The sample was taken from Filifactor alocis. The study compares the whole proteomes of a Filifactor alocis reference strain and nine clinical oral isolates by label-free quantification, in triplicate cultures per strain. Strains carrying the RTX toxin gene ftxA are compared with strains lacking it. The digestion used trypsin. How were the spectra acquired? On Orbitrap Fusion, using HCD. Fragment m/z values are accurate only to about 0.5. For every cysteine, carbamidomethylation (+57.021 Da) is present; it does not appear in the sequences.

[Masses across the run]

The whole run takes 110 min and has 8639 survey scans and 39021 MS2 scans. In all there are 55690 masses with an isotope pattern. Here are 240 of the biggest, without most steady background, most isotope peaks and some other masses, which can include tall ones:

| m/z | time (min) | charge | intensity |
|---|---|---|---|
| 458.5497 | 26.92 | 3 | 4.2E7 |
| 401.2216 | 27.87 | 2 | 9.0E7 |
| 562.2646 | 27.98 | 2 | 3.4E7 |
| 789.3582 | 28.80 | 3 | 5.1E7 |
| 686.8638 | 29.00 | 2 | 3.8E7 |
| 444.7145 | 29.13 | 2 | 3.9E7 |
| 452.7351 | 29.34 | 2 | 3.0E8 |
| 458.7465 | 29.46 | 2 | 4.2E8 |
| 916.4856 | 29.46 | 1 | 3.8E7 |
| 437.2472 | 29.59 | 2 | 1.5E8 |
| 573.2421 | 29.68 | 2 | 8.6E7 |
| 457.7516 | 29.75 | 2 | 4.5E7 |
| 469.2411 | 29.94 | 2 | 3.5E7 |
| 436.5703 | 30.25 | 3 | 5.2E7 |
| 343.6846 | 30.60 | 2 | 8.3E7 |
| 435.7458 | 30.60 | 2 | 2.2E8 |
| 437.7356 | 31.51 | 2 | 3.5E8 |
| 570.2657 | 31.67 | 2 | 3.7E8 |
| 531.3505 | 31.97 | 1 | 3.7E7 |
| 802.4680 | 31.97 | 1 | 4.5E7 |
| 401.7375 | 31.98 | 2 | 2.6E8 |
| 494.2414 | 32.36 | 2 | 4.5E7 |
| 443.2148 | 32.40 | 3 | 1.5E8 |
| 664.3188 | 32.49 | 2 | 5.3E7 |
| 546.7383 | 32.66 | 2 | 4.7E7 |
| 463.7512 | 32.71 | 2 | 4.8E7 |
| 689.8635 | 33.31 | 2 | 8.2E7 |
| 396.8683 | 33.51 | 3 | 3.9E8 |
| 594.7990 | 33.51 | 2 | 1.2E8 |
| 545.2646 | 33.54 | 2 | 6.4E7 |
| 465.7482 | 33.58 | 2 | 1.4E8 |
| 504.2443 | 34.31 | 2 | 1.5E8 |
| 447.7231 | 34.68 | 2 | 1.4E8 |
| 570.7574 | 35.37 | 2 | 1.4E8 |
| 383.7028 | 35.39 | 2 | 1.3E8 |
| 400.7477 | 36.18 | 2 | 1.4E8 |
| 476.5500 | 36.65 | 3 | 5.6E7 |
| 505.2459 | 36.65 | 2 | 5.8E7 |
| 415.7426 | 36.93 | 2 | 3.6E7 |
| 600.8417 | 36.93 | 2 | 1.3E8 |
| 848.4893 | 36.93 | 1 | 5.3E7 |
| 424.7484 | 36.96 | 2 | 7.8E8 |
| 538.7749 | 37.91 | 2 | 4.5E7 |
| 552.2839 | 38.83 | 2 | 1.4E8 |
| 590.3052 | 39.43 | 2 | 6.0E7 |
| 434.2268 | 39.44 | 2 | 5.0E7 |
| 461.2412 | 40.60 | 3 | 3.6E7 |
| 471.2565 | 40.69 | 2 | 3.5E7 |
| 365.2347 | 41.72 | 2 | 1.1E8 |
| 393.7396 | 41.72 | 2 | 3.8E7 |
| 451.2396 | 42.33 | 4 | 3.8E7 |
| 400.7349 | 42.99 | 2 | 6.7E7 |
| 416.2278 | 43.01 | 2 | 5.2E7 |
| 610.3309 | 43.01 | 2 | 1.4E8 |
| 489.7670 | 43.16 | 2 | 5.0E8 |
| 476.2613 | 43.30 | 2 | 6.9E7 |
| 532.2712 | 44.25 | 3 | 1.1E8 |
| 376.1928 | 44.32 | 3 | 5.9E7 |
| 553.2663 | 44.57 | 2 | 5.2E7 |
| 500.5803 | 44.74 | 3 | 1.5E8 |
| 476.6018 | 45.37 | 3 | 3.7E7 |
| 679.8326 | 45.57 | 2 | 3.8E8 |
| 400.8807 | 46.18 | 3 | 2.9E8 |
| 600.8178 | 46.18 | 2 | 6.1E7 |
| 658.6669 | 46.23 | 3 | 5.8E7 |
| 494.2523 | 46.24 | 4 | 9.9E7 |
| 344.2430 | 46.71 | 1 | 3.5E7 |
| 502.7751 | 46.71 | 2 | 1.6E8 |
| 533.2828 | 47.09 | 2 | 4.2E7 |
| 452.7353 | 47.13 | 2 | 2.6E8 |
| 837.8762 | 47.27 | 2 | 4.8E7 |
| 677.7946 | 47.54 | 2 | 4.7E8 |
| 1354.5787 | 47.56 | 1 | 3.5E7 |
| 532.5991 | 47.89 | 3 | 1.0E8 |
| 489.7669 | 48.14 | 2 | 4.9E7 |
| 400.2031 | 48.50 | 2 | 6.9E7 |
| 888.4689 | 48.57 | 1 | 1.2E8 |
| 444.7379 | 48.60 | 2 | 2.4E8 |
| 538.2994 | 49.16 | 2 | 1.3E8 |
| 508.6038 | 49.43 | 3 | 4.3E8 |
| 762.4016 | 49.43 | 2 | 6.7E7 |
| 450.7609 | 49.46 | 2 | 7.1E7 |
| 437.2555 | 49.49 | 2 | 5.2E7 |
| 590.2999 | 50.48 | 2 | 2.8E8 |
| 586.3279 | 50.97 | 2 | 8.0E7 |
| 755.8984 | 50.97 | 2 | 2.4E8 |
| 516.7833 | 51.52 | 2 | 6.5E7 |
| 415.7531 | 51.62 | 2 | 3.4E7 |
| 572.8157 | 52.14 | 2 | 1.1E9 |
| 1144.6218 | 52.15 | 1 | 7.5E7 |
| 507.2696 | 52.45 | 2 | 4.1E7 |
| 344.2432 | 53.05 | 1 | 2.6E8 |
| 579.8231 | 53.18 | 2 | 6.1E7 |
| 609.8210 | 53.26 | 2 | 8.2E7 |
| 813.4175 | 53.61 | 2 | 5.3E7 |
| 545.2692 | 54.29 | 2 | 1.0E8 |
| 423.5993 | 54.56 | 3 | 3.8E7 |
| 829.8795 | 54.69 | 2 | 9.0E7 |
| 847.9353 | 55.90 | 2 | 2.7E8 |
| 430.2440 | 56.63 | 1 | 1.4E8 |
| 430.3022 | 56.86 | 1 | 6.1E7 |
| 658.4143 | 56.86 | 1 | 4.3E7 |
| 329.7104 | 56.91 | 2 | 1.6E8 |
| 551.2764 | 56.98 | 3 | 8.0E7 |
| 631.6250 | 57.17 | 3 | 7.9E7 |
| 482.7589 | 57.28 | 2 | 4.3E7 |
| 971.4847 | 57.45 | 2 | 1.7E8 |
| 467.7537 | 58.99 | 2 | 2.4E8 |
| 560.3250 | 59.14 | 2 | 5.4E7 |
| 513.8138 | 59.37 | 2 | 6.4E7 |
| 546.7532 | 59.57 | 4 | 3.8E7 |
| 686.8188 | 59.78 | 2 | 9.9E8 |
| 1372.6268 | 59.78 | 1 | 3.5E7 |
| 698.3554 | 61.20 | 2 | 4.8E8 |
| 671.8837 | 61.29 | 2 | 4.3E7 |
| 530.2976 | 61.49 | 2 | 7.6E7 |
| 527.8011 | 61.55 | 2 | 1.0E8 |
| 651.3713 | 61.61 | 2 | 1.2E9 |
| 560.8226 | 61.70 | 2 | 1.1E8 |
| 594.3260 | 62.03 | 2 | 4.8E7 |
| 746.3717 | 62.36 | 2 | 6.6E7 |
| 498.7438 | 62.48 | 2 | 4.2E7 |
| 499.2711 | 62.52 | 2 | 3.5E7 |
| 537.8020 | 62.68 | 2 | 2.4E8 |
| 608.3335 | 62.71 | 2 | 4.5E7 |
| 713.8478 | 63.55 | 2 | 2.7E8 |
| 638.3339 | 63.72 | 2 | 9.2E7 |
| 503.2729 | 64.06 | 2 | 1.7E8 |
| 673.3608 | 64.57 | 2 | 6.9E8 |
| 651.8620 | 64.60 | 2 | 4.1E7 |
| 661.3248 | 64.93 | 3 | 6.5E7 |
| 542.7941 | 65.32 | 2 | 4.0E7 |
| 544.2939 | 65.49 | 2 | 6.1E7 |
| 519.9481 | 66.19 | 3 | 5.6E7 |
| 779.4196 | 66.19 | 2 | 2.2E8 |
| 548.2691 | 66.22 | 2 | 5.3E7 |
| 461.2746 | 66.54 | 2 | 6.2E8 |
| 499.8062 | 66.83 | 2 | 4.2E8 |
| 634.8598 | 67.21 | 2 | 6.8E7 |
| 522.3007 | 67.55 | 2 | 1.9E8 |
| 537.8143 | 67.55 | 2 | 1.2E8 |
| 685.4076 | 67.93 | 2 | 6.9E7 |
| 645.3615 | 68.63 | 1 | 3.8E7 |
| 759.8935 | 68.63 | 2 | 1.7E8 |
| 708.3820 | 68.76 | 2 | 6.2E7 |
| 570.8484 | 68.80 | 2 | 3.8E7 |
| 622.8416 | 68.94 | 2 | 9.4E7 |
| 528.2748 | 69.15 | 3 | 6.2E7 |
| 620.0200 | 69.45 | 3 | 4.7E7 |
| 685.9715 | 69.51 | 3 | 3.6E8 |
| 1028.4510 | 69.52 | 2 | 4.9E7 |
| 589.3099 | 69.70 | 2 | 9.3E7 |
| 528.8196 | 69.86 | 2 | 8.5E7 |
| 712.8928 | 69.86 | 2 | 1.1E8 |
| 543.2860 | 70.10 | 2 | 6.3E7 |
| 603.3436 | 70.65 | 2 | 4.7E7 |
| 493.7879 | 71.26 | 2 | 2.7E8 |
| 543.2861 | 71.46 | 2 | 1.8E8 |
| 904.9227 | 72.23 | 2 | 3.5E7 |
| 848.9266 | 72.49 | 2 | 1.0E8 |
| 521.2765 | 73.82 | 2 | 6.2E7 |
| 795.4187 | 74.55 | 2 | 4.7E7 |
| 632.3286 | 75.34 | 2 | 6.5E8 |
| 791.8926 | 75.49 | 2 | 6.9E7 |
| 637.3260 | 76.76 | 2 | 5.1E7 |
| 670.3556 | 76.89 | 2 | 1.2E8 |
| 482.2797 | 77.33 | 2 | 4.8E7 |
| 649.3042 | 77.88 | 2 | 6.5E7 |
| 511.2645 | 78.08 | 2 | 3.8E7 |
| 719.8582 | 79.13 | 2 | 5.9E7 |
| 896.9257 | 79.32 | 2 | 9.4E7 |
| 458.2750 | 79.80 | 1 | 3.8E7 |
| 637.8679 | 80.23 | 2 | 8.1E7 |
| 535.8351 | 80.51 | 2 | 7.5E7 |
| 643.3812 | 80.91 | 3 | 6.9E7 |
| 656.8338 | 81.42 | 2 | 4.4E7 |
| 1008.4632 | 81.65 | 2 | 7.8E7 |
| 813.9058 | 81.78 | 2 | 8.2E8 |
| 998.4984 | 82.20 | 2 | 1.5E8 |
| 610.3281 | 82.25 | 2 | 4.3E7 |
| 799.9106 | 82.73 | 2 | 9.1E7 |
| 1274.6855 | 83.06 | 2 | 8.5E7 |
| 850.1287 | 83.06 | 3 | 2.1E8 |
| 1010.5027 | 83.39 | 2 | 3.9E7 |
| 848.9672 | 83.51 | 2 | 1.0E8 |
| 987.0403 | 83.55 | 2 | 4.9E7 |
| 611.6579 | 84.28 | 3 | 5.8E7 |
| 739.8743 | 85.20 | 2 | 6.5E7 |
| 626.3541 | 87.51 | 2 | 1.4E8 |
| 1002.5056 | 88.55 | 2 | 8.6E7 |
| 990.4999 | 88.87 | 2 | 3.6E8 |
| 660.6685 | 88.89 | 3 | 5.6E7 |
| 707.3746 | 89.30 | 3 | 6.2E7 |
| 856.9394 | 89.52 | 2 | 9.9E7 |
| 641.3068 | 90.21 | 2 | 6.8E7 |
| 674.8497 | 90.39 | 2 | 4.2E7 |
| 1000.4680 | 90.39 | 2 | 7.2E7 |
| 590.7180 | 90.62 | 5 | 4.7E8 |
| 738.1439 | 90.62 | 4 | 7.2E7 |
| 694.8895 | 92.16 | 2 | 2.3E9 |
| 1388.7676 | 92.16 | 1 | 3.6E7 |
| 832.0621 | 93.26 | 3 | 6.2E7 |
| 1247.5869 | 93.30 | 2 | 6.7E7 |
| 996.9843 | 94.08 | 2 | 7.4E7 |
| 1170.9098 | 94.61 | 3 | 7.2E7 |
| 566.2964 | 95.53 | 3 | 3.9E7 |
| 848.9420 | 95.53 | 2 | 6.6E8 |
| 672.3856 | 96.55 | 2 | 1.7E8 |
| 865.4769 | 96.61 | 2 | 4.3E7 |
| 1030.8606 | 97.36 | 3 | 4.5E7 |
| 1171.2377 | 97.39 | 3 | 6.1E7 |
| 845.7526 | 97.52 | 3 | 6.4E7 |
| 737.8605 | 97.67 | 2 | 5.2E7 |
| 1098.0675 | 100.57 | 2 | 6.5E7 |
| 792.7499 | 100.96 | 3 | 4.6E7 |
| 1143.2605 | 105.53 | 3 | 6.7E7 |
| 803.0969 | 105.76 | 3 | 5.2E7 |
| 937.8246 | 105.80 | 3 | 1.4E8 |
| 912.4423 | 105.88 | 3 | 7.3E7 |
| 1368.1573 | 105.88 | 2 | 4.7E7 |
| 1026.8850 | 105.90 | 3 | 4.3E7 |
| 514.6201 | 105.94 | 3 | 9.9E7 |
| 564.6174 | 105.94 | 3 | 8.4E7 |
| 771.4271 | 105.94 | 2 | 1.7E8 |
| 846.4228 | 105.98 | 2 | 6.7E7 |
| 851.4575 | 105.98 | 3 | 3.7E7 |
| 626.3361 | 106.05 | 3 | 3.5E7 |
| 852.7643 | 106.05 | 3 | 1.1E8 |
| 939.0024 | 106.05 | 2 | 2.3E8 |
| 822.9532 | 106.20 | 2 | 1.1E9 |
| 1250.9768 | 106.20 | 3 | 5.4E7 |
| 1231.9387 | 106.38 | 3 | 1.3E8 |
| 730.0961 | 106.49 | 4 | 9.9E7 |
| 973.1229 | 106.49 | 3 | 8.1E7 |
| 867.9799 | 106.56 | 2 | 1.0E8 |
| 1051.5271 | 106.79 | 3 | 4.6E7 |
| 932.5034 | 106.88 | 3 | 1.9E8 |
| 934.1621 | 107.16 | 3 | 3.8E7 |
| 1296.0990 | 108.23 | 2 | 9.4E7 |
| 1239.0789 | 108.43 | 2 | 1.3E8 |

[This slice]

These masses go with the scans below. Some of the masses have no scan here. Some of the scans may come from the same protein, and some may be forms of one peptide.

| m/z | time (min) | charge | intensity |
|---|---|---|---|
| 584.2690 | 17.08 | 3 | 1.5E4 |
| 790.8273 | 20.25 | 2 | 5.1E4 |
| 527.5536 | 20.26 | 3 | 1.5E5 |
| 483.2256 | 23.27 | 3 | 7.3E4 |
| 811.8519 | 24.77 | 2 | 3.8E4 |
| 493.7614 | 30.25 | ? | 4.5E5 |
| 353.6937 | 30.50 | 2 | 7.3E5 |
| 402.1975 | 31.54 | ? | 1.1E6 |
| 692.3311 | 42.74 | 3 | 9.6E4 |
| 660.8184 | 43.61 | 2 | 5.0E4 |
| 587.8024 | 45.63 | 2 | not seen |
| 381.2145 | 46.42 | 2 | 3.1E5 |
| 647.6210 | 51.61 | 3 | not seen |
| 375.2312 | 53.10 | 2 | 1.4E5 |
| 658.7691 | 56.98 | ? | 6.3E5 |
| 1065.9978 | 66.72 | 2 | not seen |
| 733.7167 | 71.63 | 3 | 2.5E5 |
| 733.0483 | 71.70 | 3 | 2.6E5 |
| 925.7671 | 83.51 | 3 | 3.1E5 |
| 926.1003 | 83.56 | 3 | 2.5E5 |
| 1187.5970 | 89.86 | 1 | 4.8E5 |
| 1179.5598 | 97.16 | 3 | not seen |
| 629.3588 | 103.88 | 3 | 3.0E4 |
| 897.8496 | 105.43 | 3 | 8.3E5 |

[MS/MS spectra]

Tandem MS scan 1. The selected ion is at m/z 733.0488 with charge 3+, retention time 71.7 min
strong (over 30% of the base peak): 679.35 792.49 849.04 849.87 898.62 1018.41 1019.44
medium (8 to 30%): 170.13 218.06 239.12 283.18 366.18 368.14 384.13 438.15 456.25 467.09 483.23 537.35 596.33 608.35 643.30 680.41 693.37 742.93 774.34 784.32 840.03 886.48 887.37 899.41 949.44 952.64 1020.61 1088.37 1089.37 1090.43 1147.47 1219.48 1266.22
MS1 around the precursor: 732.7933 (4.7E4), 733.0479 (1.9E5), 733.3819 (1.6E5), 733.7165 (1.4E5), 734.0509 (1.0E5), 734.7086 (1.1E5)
Peaks accounted for: 1018.41 [y9+] | 849.04 [y15++] | 1019.44 [y9+ isotope] | 792.49 [y7+] | 679.35 [y6+] | 898.62 [y16++] | 742.93 [y13++] | 483.23 [b5-H2O+] | 384.13 [b4-H2O+] | 643.30 [y11++] | 693.37 [y12++] | 608.35 [y5+] | 1147.47 [y10+] | 537.35 [y4+] | 283.18 [b3-H2O+] | 840.03 [y15-H2O++] | 949.44 [y17++] | 596.33 [b6-H2O+]
First choice: EGNTVIVVTHEPEIAAFTNR [very high]
Source protein: ABC transporter, ATP-binding protein (HMPREF0389_01563, D6GTX3)

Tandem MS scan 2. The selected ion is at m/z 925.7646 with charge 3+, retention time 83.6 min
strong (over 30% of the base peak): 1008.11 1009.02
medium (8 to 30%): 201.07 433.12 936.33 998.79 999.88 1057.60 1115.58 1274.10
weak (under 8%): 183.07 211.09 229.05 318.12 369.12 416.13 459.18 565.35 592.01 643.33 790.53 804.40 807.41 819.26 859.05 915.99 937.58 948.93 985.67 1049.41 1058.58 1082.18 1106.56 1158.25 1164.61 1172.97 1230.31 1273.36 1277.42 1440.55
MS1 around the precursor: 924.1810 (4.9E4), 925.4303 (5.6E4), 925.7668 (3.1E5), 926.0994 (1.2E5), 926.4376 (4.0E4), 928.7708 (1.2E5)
Peaks accounted for: 1008.11 [y16++] | 201.07 [a2+] | 1057.60 [y17++] | 999.88 [y16-NH3++] | 936.33 [y7+] | 998.79 [y16-H2O++] | 1049.41 [y8+] | 1277.42 [y10+] | 1230.31 [y20++] | 1440.55 [y11+] | 1273.36 [y21++] | 565.35 [y4+] | 229.05 [b2+] | 807.41 [y6+] | 859.05 [y13++] | 211.09 [b2-H2O+] | 915.99 [y14++]
First choice: EVSDDDVPSNFEYNNLEEIVYRK picked at isotope +1 [high]; or EVSDDDVPSN(deam)FEYNNLEEIVYRK [very low]
Source protein: FtsK/SpoIIIE family protein (HMPREF0389_00050, D6GR46)

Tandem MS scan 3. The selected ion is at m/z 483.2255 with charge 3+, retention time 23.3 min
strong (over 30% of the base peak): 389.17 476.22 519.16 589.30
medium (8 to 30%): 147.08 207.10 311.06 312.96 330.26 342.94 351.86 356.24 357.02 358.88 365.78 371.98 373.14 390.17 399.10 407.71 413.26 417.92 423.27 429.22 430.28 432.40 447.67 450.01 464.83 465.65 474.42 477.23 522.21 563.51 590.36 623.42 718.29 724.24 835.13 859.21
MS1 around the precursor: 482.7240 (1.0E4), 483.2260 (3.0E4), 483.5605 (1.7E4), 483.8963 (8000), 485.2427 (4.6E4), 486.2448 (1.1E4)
Peaks accounted for: 476.22 [y5+] | 389.17 [y4+] | 519.16 [b4+] | 589.30 [y6+] | 477.23 [y5+ isotope] | 430.28 [b7++] | 859.21 [b7+] | 147.08 [y1+] | 365.78 [b6++] | 590.36 [y6+ isotope] | 207.10 [a2+] | 718.29 [y7+]
First choice: YAHM(ox)PNELSGGQK [very high]
Source protein: ABC transporter, ATP-binding protein (HMPREF0389_01563, D6GTX3)

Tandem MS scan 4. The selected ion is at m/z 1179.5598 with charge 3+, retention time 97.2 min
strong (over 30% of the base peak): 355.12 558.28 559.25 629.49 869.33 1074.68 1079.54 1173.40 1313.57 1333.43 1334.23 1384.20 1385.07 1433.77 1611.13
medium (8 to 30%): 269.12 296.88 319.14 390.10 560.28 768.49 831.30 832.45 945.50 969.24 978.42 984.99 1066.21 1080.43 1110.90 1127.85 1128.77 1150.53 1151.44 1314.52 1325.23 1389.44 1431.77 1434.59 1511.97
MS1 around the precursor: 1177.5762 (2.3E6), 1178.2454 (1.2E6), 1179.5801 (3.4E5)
Peaks accounted for: none made
First choice: unidentified

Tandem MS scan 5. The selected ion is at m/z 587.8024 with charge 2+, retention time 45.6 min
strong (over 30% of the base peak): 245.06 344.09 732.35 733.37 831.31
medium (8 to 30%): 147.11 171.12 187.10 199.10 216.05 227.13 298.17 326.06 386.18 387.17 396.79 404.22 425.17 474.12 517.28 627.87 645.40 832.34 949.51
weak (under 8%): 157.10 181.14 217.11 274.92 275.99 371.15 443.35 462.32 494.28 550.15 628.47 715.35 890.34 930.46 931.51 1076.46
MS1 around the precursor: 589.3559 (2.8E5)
Peaks accounted for: 732.35 [y6+] | 831.31 [y7+] | 733.37 [y6+ isotope] | 245.06 [b2+] | 344.09 [b3+] | 227.13 [b2-H2O+] | 326.06 [b3-H2O+] | 404.22 [y3+] | 832.34 [y7+ isotope] | 517.28 [y4+] | 645.40 [y5+] | 147.11 [y1+] | 425.17 [b4-H2O+] | 387.17 [y3-NH3+] | 386.18 [y3-H2O+] | 715.35 [y6-NH3+] | 443.35 [b4+] | 930.46 [y8+]
First choice: EDVVSQIQEK [very high]
Source protein: FtsK/SpoIIIE family protein (HMPREF0389_00050, D6GR46)

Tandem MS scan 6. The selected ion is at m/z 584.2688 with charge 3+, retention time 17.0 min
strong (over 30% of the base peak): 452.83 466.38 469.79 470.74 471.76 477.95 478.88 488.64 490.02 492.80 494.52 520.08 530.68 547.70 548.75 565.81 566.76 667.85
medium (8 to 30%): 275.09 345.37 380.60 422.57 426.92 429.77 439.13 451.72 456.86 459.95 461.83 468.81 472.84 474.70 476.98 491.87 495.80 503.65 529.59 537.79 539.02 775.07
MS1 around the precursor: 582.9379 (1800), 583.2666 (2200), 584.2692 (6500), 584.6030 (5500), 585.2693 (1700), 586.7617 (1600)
Peaks accounted for: 667.85 [y12++] | 275.09 [y2+] | 345.37 [y6++]
First choice: NSSQAQDDSEPM(ox)AVKK [low]
Source protein: FtsK/SpoIIIE family protein (HMPREF0389_00050, D6GR46), if the peptide is right

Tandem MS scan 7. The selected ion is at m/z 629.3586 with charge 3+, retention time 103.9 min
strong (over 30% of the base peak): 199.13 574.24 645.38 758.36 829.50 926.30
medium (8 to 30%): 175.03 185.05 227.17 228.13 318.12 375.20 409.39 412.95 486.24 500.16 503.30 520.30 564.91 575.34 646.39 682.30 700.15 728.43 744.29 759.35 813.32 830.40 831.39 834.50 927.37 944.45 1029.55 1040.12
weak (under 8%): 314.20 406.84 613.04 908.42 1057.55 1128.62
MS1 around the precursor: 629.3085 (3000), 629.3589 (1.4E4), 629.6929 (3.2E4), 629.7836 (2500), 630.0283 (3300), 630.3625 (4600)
Peaks accounted for: 645.38 [y6+] | 574.24 [y5+] | 758.36 [y7+] | 829.50 [y8+] | 199.13 [a2+] | 759.35 [y7+ isotope] | 503.30 [y4+] | 227.17 [b2+] | 646.39 [y6+ isotope] | 575.34 [y5+ isotope] | 744.29 [b7+] | 520.30 [b10-H2O++] | 1029.55 [y10+] | 375.20 [y3+] | 564.91 [b11++] | 944.45 [b9+] | 175.03 [y1+] | 486.24 [y4-NH3+] | 314.20 [b3+] | 1128.62 [b11+] | 1057.55 [b10+]
First choice: ILSLSDDLSLALAAQSIR [very high]
Source protein: FtsK/SpoIIIE family protein (HMPREF0389_00050, D6GR46)

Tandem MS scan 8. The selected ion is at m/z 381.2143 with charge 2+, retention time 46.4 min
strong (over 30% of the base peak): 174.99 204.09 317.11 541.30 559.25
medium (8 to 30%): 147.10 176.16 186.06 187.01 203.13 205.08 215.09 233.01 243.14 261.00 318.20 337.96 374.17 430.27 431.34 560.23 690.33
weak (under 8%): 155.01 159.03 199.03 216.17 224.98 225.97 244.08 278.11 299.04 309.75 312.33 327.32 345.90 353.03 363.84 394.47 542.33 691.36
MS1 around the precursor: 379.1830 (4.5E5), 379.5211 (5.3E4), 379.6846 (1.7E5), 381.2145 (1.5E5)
Peaks accounted for: 174.99 [a2+] | 204.09 [y2+] | 317.11 [y3+] | 559.25 [y5+] | 147.10 [y1+] | 203.13 [b2+] | 430.27 [y4+] | 186.06 [y2-H2O+] | 560.23 [y5+ isotope] | 690.33 [y6+] | 345.90 [y6++]
First choice: AMELLGK [very high]
Source protein: ABC transporter, ATP-binding protein (HMPREF0389_01563, D6GTX3)

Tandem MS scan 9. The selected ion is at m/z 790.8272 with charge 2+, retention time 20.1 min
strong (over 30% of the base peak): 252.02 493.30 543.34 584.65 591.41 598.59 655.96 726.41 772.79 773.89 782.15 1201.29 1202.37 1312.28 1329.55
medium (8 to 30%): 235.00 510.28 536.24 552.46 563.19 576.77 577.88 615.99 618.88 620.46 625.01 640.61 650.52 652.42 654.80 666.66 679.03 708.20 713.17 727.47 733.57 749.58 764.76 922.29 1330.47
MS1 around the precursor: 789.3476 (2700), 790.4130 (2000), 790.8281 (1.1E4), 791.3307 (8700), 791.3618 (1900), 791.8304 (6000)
Peaks accounted for: 252.02 [b2+] | 1201.29 [y11+] | 493.30 [y9++] | 1329.55 [y12+] | 1202.37 [y11+ isotope] | 625.01 [y5+] | 1330.47 [y12+ isotope] | 235.00 [b2-NH3+] | 536.24 [b10++] | 733.57 [y13++] | 510.28 [y4+]
First choice: NHQTDSSGEDSFEK [high]
Source protein: FtsK/SpoIIIE family protein (HMPREF0389_00050, D6GR46)

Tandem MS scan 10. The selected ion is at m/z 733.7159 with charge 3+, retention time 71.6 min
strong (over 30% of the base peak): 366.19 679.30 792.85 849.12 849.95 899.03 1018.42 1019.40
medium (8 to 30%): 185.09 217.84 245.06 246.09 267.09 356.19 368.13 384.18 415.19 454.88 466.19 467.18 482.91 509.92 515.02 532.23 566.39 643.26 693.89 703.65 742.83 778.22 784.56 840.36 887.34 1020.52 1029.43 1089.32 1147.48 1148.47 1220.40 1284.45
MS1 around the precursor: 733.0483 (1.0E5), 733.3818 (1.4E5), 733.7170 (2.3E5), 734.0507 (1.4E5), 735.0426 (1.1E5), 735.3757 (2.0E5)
Peaks accounted for: 1018.42 [y9+] | 792.85 [y14++] | 849.12 [y15++] | 1019.40 [y9+ isotope] | 679.30 [y6+] | 1147.48 [y10+] | 643.26 [y11++] | 384.18 [b4-H2O+] | 742.83 [y13++] | 1148.47 [y10+ isotope] | 1284.45 [y11+] | 509.92 [y9++] | 566.39 [y15+++] | 703.65 [b13++]
First choice: EGNTVIVVTHEPEIAAFTNR picked at isotope +2 [high]
Source protein: ABC transporter, ATP-binding protein (HMPREF0389_01563, D6GTX3)

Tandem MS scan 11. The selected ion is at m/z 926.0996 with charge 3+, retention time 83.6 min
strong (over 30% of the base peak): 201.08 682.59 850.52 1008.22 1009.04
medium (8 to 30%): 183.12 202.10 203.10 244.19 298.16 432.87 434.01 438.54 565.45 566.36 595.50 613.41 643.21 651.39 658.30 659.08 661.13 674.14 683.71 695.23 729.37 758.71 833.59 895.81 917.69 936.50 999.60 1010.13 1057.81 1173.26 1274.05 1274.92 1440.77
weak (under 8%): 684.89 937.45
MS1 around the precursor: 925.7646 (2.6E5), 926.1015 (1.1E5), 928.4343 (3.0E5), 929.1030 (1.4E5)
Peaks accounted for: 1008.22 [y16++] | 201.08 [a2+] | 1274.05 [y21++] | 643.21 [b6-H2O+] | 565.45 [y4+] | 936.50 [y7+] | 1440.77 [y11+] | 298.16 [b3-H2O+] | 661.13 [b6+] | 1057.81 [y17++]
First choice: EVSDDDVPSNFEYNNLEEIVYRK picked at isotope +2 [moderate]; or EVSDDDVPSN(deam)FEYNNLEEIVYRK picked at isotope +1 [very low]
Source protein: FtsK/SpoIIIE family protein (HMPREF0389_00050, D6GR46)

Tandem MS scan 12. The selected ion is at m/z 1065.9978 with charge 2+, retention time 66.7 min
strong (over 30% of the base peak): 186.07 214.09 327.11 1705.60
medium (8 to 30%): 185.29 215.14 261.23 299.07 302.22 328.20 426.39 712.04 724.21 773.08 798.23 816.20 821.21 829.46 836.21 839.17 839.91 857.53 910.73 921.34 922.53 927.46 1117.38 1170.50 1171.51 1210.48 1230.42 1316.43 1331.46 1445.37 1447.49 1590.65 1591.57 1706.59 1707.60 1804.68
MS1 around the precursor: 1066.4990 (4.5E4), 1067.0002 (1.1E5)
Peaks accounted for: 214.09 [b2+] | 327.11 [b3+] | 186.07 [a2+] | 1705.60 [y16+] | 1706.59 [y16+ isotope] | 261.23 [y2+] | 1804.68 [y17+] | 1331.46 [y12+] | 1170.50 [b11+] | 1117.38 [y10+] | 1171.51 [b11+ isotope] | 1210.48 [b12-NH3+] | 1230.42 [y11+] | 1590.65 [y15+] | 724.21 [y13++] | 1591.57 [y15+ isotope] | 299.07 [a3+]
First choice: NVLVDGSDTLRGNNNGDELE [very high]
Source protein: FtsK/SpoIIIE family protein (HMPREF0389_00050, D6GR46)

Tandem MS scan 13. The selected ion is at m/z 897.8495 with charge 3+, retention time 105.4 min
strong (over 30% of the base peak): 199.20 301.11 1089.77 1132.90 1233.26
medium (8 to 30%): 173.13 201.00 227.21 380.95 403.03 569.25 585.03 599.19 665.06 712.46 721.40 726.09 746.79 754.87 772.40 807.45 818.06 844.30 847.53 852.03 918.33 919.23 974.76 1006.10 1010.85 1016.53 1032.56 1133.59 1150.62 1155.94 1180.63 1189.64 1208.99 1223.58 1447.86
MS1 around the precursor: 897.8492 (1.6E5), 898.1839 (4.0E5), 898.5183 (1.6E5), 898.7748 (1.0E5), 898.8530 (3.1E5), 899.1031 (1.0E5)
Peaks accounted for: 1233.26 [y24++] | 1132.90 [y22++] | 1089.77 [y21++] | 301.11 [y3+] | 199.20 [a2+] | 1180.63 [y11+] | 918.33 [y18++] | 818.06 [y16++] | 1189.64 [y23++] | 1032.56 [y20++] | 227.21 [b2+] | 974.76 [y19++] | 1223.58 [b12-H2O+] | 807.45 [y8-NH3+] | 847.53 [b17-H2O++] | 726.09 [y14++]
First choice: ILSLSDDLSLALAAQSIRIEAPIPGK [high]
Source protein: FtsK/SpoIIIE family protein (HMPREF0389_00050, D6GR46)

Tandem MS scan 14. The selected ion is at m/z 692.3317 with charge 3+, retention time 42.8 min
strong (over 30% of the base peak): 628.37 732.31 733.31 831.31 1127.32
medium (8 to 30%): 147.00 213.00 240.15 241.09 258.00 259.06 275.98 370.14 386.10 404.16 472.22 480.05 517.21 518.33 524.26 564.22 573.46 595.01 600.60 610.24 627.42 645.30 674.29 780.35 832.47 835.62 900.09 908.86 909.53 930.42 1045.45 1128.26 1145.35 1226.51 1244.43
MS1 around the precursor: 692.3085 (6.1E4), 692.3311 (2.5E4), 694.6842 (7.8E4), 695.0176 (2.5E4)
Relative to scan 5, this peptide measures about 900.38 Da heavier. Shared peaks include that scan's y1+, y3+, y4+, y5+, y6+, y7+ and y8+. Moved by the same mass: scan 5's b2+ to 1145.35 (b9+ here), b3+ to 1244.43 (b10+ here).
Peaks accounted for: 732.31 [y6+] | 831.31 [y7+] | 733.31 [y6+ isotope] | 1127.32 [b9-H2O+] | 258.00 [y2-H2O+] | 1128.26 [b9-H2O+ isotope] | 1145.35 [b9+] | 832.47 [y7+ isotope] | 645.30 [y5+] | 573.46 [b9++] | 930.42 [y8+] | 908.86 [y15++] | 1045.45 [y9+] | 386.10 [y3-H2O+] | 564.22 [b9-H2O++] | 900.09 [y15-H2O++ or b15++] | 517.21 [y4+] | 404.16 [y3+] | 275.98 [y2+] | 1244.43 [b10+] | 147.00 [y1+]
First choice: EEEQEQKEDVVSQIQEK [very high]
Source protein: FtsK/SpoIIIE family protein (HMPREF0389_00050, D6GR46)

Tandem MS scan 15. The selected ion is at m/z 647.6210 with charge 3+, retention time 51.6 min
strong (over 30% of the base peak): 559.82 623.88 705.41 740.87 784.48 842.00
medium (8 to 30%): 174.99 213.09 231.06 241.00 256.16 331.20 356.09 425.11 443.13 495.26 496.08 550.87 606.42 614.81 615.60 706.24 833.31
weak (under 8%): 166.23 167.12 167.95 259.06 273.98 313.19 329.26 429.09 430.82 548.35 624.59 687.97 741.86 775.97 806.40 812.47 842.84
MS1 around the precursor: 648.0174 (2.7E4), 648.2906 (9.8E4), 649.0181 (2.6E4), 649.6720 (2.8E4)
Peaks accounted for: 705.41 [y11++] | 740.87 [y12++] | 842.00 [y14++] | 784.48 [y13++] | 623.88 [y10++] | 559.82 [y9++] | 241.00 [b2-H2O+] | 331.20 [y2+] | 495.26 [y8++] | 614.81 [y10-H2O++] | 833.31 [y14-NH3++ or y14-H2O++] | 356.09 [b3-H2O+] | 443.13 [b4-H2O+] | 174.99 [y1+] | 550.87 [y9-H2O++] | 231.06 [a2+ or b4++] | 430.82 [y7++] | 313.19 [y2-H2O+] | 259.06 [b2+] | 166.23 [y2++]
First choice: EEDSAYQEESDVLDRR [very high]
Source protein: FtsK/SpoIIIE family protein (HMPREF0389_00050, D6GR46)

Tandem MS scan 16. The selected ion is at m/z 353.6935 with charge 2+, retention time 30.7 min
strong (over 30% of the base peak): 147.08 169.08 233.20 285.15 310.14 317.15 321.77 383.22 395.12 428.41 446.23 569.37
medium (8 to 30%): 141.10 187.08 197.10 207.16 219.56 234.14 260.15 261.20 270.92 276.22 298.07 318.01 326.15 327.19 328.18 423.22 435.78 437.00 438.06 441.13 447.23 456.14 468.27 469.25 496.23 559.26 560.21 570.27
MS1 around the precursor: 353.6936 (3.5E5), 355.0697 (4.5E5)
Peaks accounted for: none made
First choice: unknown

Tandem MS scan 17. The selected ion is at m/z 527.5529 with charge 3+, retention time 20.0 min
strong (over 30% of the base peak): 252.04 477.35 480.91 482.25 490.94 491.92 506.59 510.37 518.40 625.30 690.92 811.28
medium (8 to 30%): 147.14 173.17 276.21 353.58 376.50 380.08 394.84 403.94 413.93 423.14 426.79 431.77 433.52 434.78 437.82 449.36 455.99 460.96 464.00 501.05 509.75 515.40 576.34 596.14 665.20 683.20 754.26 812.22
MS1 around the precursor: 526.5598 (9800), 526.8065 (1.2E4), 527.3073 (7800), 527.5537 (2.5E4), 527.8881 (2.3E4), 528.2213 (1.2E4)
The same neutral mass as scan 9, at another charge and at about the same time. Recurring here: scan 9's b2+, y4+ and y5+.
Peaks accounted for: 811.28 [y7+] | 625.30 [y5+] | 510.37 [y4+] | 252.04 [b2+] | 423.14 [y3+] | 380.08 [b3+] | 276.21 [y2+] | 665.20 [y12++ or b6-H2O+] | 596.14 [b5+] | 683.20 [b6+] | 147.14 [y1+] | 812.22 [y7+ isotope] | 754.26 [y6+]
First choice: NHQTDSSGEDSFEK [very high]
Source protein: FtsK/SpoIIIE family protein (HMPREF0389_00050, D6GR46)

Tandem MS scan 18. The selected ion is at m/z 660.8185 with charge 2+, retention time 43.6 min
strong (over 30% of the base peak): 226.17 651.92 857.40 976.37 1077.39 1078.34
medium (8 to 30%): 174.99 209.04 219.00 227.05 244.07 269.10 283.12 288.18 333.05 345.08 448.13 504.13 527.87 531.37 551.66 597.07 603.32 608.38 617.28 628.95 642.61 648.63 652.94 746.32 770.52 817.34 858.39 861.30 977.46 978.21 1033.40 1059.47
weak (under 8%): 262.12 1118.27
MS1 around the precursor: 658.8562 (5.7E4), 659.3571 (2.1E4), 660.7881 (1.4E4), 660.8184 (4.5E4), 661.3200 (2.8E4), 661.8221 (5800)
Peaks accounted for: 1077.39 [y9+] | 1078.34 [y9+ isotope] | 651.92 [prec-H2O++] | 976.37 [y8+] | 226.17 [b2-H2O+] | 861.30 [y7+] | 244.07 [b2+] | 288.18 [y2+] | 746.32 [y6+] | 174.99 [y1+] | 1059.47 [y9-H2O+] | 504.13 [y4+] | 617.28 [y5+] | 603.32 [y10++] | 977.46 [y8+ isotope] | 817.34 [b7+] | 1033.40 [b9+] | 345.08 [b3+] | 1118.27 [a10+]
First choice: DKTDDELSEIR [very high]
Source protein: ABC transporter, ATP-binding protein (HMPREF0389_01563, D6GTX3)

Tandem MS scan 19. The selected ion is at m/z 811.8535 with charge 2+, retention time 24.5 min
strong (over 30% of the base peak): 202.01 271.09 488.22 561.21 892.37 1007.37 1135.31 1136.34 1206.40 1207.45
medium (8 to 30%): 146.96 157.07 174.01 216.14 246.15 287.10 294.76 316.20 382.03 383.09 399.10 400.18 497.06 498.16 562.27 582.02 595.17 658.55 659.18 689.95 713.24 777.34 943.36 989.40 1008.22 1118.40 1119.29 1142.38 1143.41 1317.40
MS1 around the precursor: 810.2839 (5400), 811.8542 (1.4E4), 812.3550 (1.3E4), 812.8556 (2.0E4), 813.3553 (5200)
Peaks accounted for: 561.21 [y5+] | 1206.40 [y11+] | 1135.31 [y10+] | 202.01 [b2+] | 1007.37 [y9+] | 1136.34 [y10+ isotope] | 1207.45 [y11+ isotope] | 271.09 [b3-H2O+] | 488.22 [b5+] | 892.37 [y8+] | 777.34 [y7+] | 146.96 [y1+] | 1008.22 [y9+ isotope] | 562.27 [y5+ isotope] | 174.01 [a2+] | 713.24 [b7-H2O+] | 246.15 [y2+] | 1142.38 [b11-NH3+] | 989.40 [y9-H2O+] | 1118.40 [y10-NH3+] | 399.10 [b4-H2O+]
First choice: NSSQAQDDSEPM(ox)AVK [very high]
Source protein: FtsK/SpoIIIE family protein (HMPREF0389_00050, D6GR46)

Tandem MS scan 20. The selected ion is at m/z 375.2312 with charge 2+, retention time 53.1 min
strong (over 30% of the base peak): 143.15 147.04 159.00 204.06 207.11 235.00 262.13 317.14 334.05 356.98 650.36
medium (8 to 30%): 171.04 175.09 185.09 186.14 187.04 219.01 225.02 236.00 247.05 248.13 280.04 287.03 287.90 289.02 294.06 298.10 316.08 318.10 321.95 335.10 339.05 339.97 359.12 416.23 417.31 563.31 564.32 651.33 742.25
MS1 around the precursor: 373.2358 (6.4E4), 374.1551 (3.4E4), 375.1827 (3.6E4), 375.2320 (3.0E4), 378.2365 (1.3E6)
Peaks accounted for: 317.14 [y3+] | 204.06 [y2+] | 334.05 [b3+] | 650.36 [y6+] | 159.00 [a2+] | 147.04 [y1+] | 187.04 [b2+] | 416.23 [y4+] | 186.14 [y2-H2O+] | 563.31 [y5+] | 651.33 [y6+ isotope] | 316.08 [b3-H2O+] | 417.31 [y4+ isotope]
First choice: VSFVLGK [very high]
Source protein: FtsK/SpoIIIE family protein (HMPREF0389_00050, D6GR46)

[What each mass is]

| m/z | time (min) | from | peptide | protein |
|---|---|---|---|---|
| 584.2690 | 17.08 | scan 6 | NSSQAQDDSEPM(ox)AVKK (uncertain) | FtsK/SpoIIIE family protein (D6GR46), if the peptide is right |
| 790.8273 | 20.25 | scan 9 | NHQTDSSGEDSFEK | FtsK/SpoIIIE family protein (D6GR46) |
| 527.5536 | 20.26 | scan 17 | NHQTDSSGEDSFEK | FtsK/SpoIIIE family protein (D6GR46) |
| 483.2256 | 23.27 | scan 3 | YAHM(ox)PNELSGGQK | ABC transporter, ATP-binding protein (D6GTX3) |
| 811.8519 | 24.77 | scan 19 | NSSQAQDDSEPM(ox)AVK | FtsK/SpoIIIE family protein (D6GR46) |
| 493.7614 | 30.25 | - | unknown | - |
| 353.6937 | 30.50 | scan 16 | unknown | - |
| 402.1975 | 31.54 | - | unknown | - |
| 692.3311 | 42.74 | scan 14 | EEEQEQKEDVVSQIQEK | FtsK/SpoIIIE family protein (D6GR46) |
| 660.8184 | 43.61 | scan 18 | DKTDDELSEIR | ABC transporter, ATP-binding protein (D6GTX3) |
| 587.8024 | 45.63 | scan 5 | EDVVSQIQEK | FtsK/SpoIIIE family protein (D6GR46) |
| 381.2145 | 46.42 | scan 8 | AMELLGK | ABC transporter, ATP-binding protein (D6GTX3) |
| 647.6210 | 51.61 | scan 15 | EEDSAYQEESDVLDRR | FtsK/SpoIIIE family protein (D6GR46) |
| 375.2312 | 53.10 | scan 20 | VSFVLGK | FtsK/SpoIIIE family protein (D6GR46) |
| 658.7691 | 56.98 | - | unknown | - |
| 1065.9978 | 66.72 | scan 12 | NVLVDGSDTLRGNNNGDELE | FtsK/SpoIIIE family protein (D6GR46) |
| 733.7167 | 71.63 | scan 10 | EGNTVIVVTHEPEIAAFTNR picked at isotope +2 | ABC transporter, ATP-binding protein (D6GTX3) |
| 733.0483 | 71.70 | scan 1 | EGNTVIVVTHEPEIAAFTNR | ABC transporter, ATP-binding protein (D6GTX3) |
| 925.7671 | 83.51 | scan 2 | EVSDDDVPSNFEYNNLEEIVYRK picked at isotope +1 | FtsK/SpoIIIE family protein (D6GR46) |
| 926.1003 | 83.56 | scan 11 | EVSDDDVPSNFEYNNLEEIVYRK picked at isotope +2 (uncertain) | FtsK/SpoIIIE family protein (D6GR46) |
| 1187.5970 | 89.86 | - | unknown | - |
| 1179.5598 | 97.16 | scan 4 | unknown | - |
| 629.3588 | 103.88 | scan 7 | ILSLSDDLSLALAAQSIR | FtsK/SpoIIIE family protein (D6GR46) |
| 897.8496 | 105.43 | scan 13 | ILSLSDDLSLALAAQSIRIEAPIPGK | FtsK/SpoIIIE family protein (D6GR46) |

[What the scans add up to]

- Scans 1, 3, 8, 10 and 18: 4 peptides of ABC transporter, ATP-binding protein (HMPREF0389_01563, D6GTX3). These scans cover residues 82-92, 133-139, 146-158 and 201-220 of its 241 residues.
- Scans 2, 5, 7, 9, 11, 12, 13, 14, 15, 17, 19 and 20: 10 peptides of FtsK/SpoIIIE family protein (HMPREF0389_00050, D6GR46). These scans cover residues 286-338, 343-357, 444-469, 502-508, 755-771 and 837-856 of its 856 residues. Scan 6 may belong here too.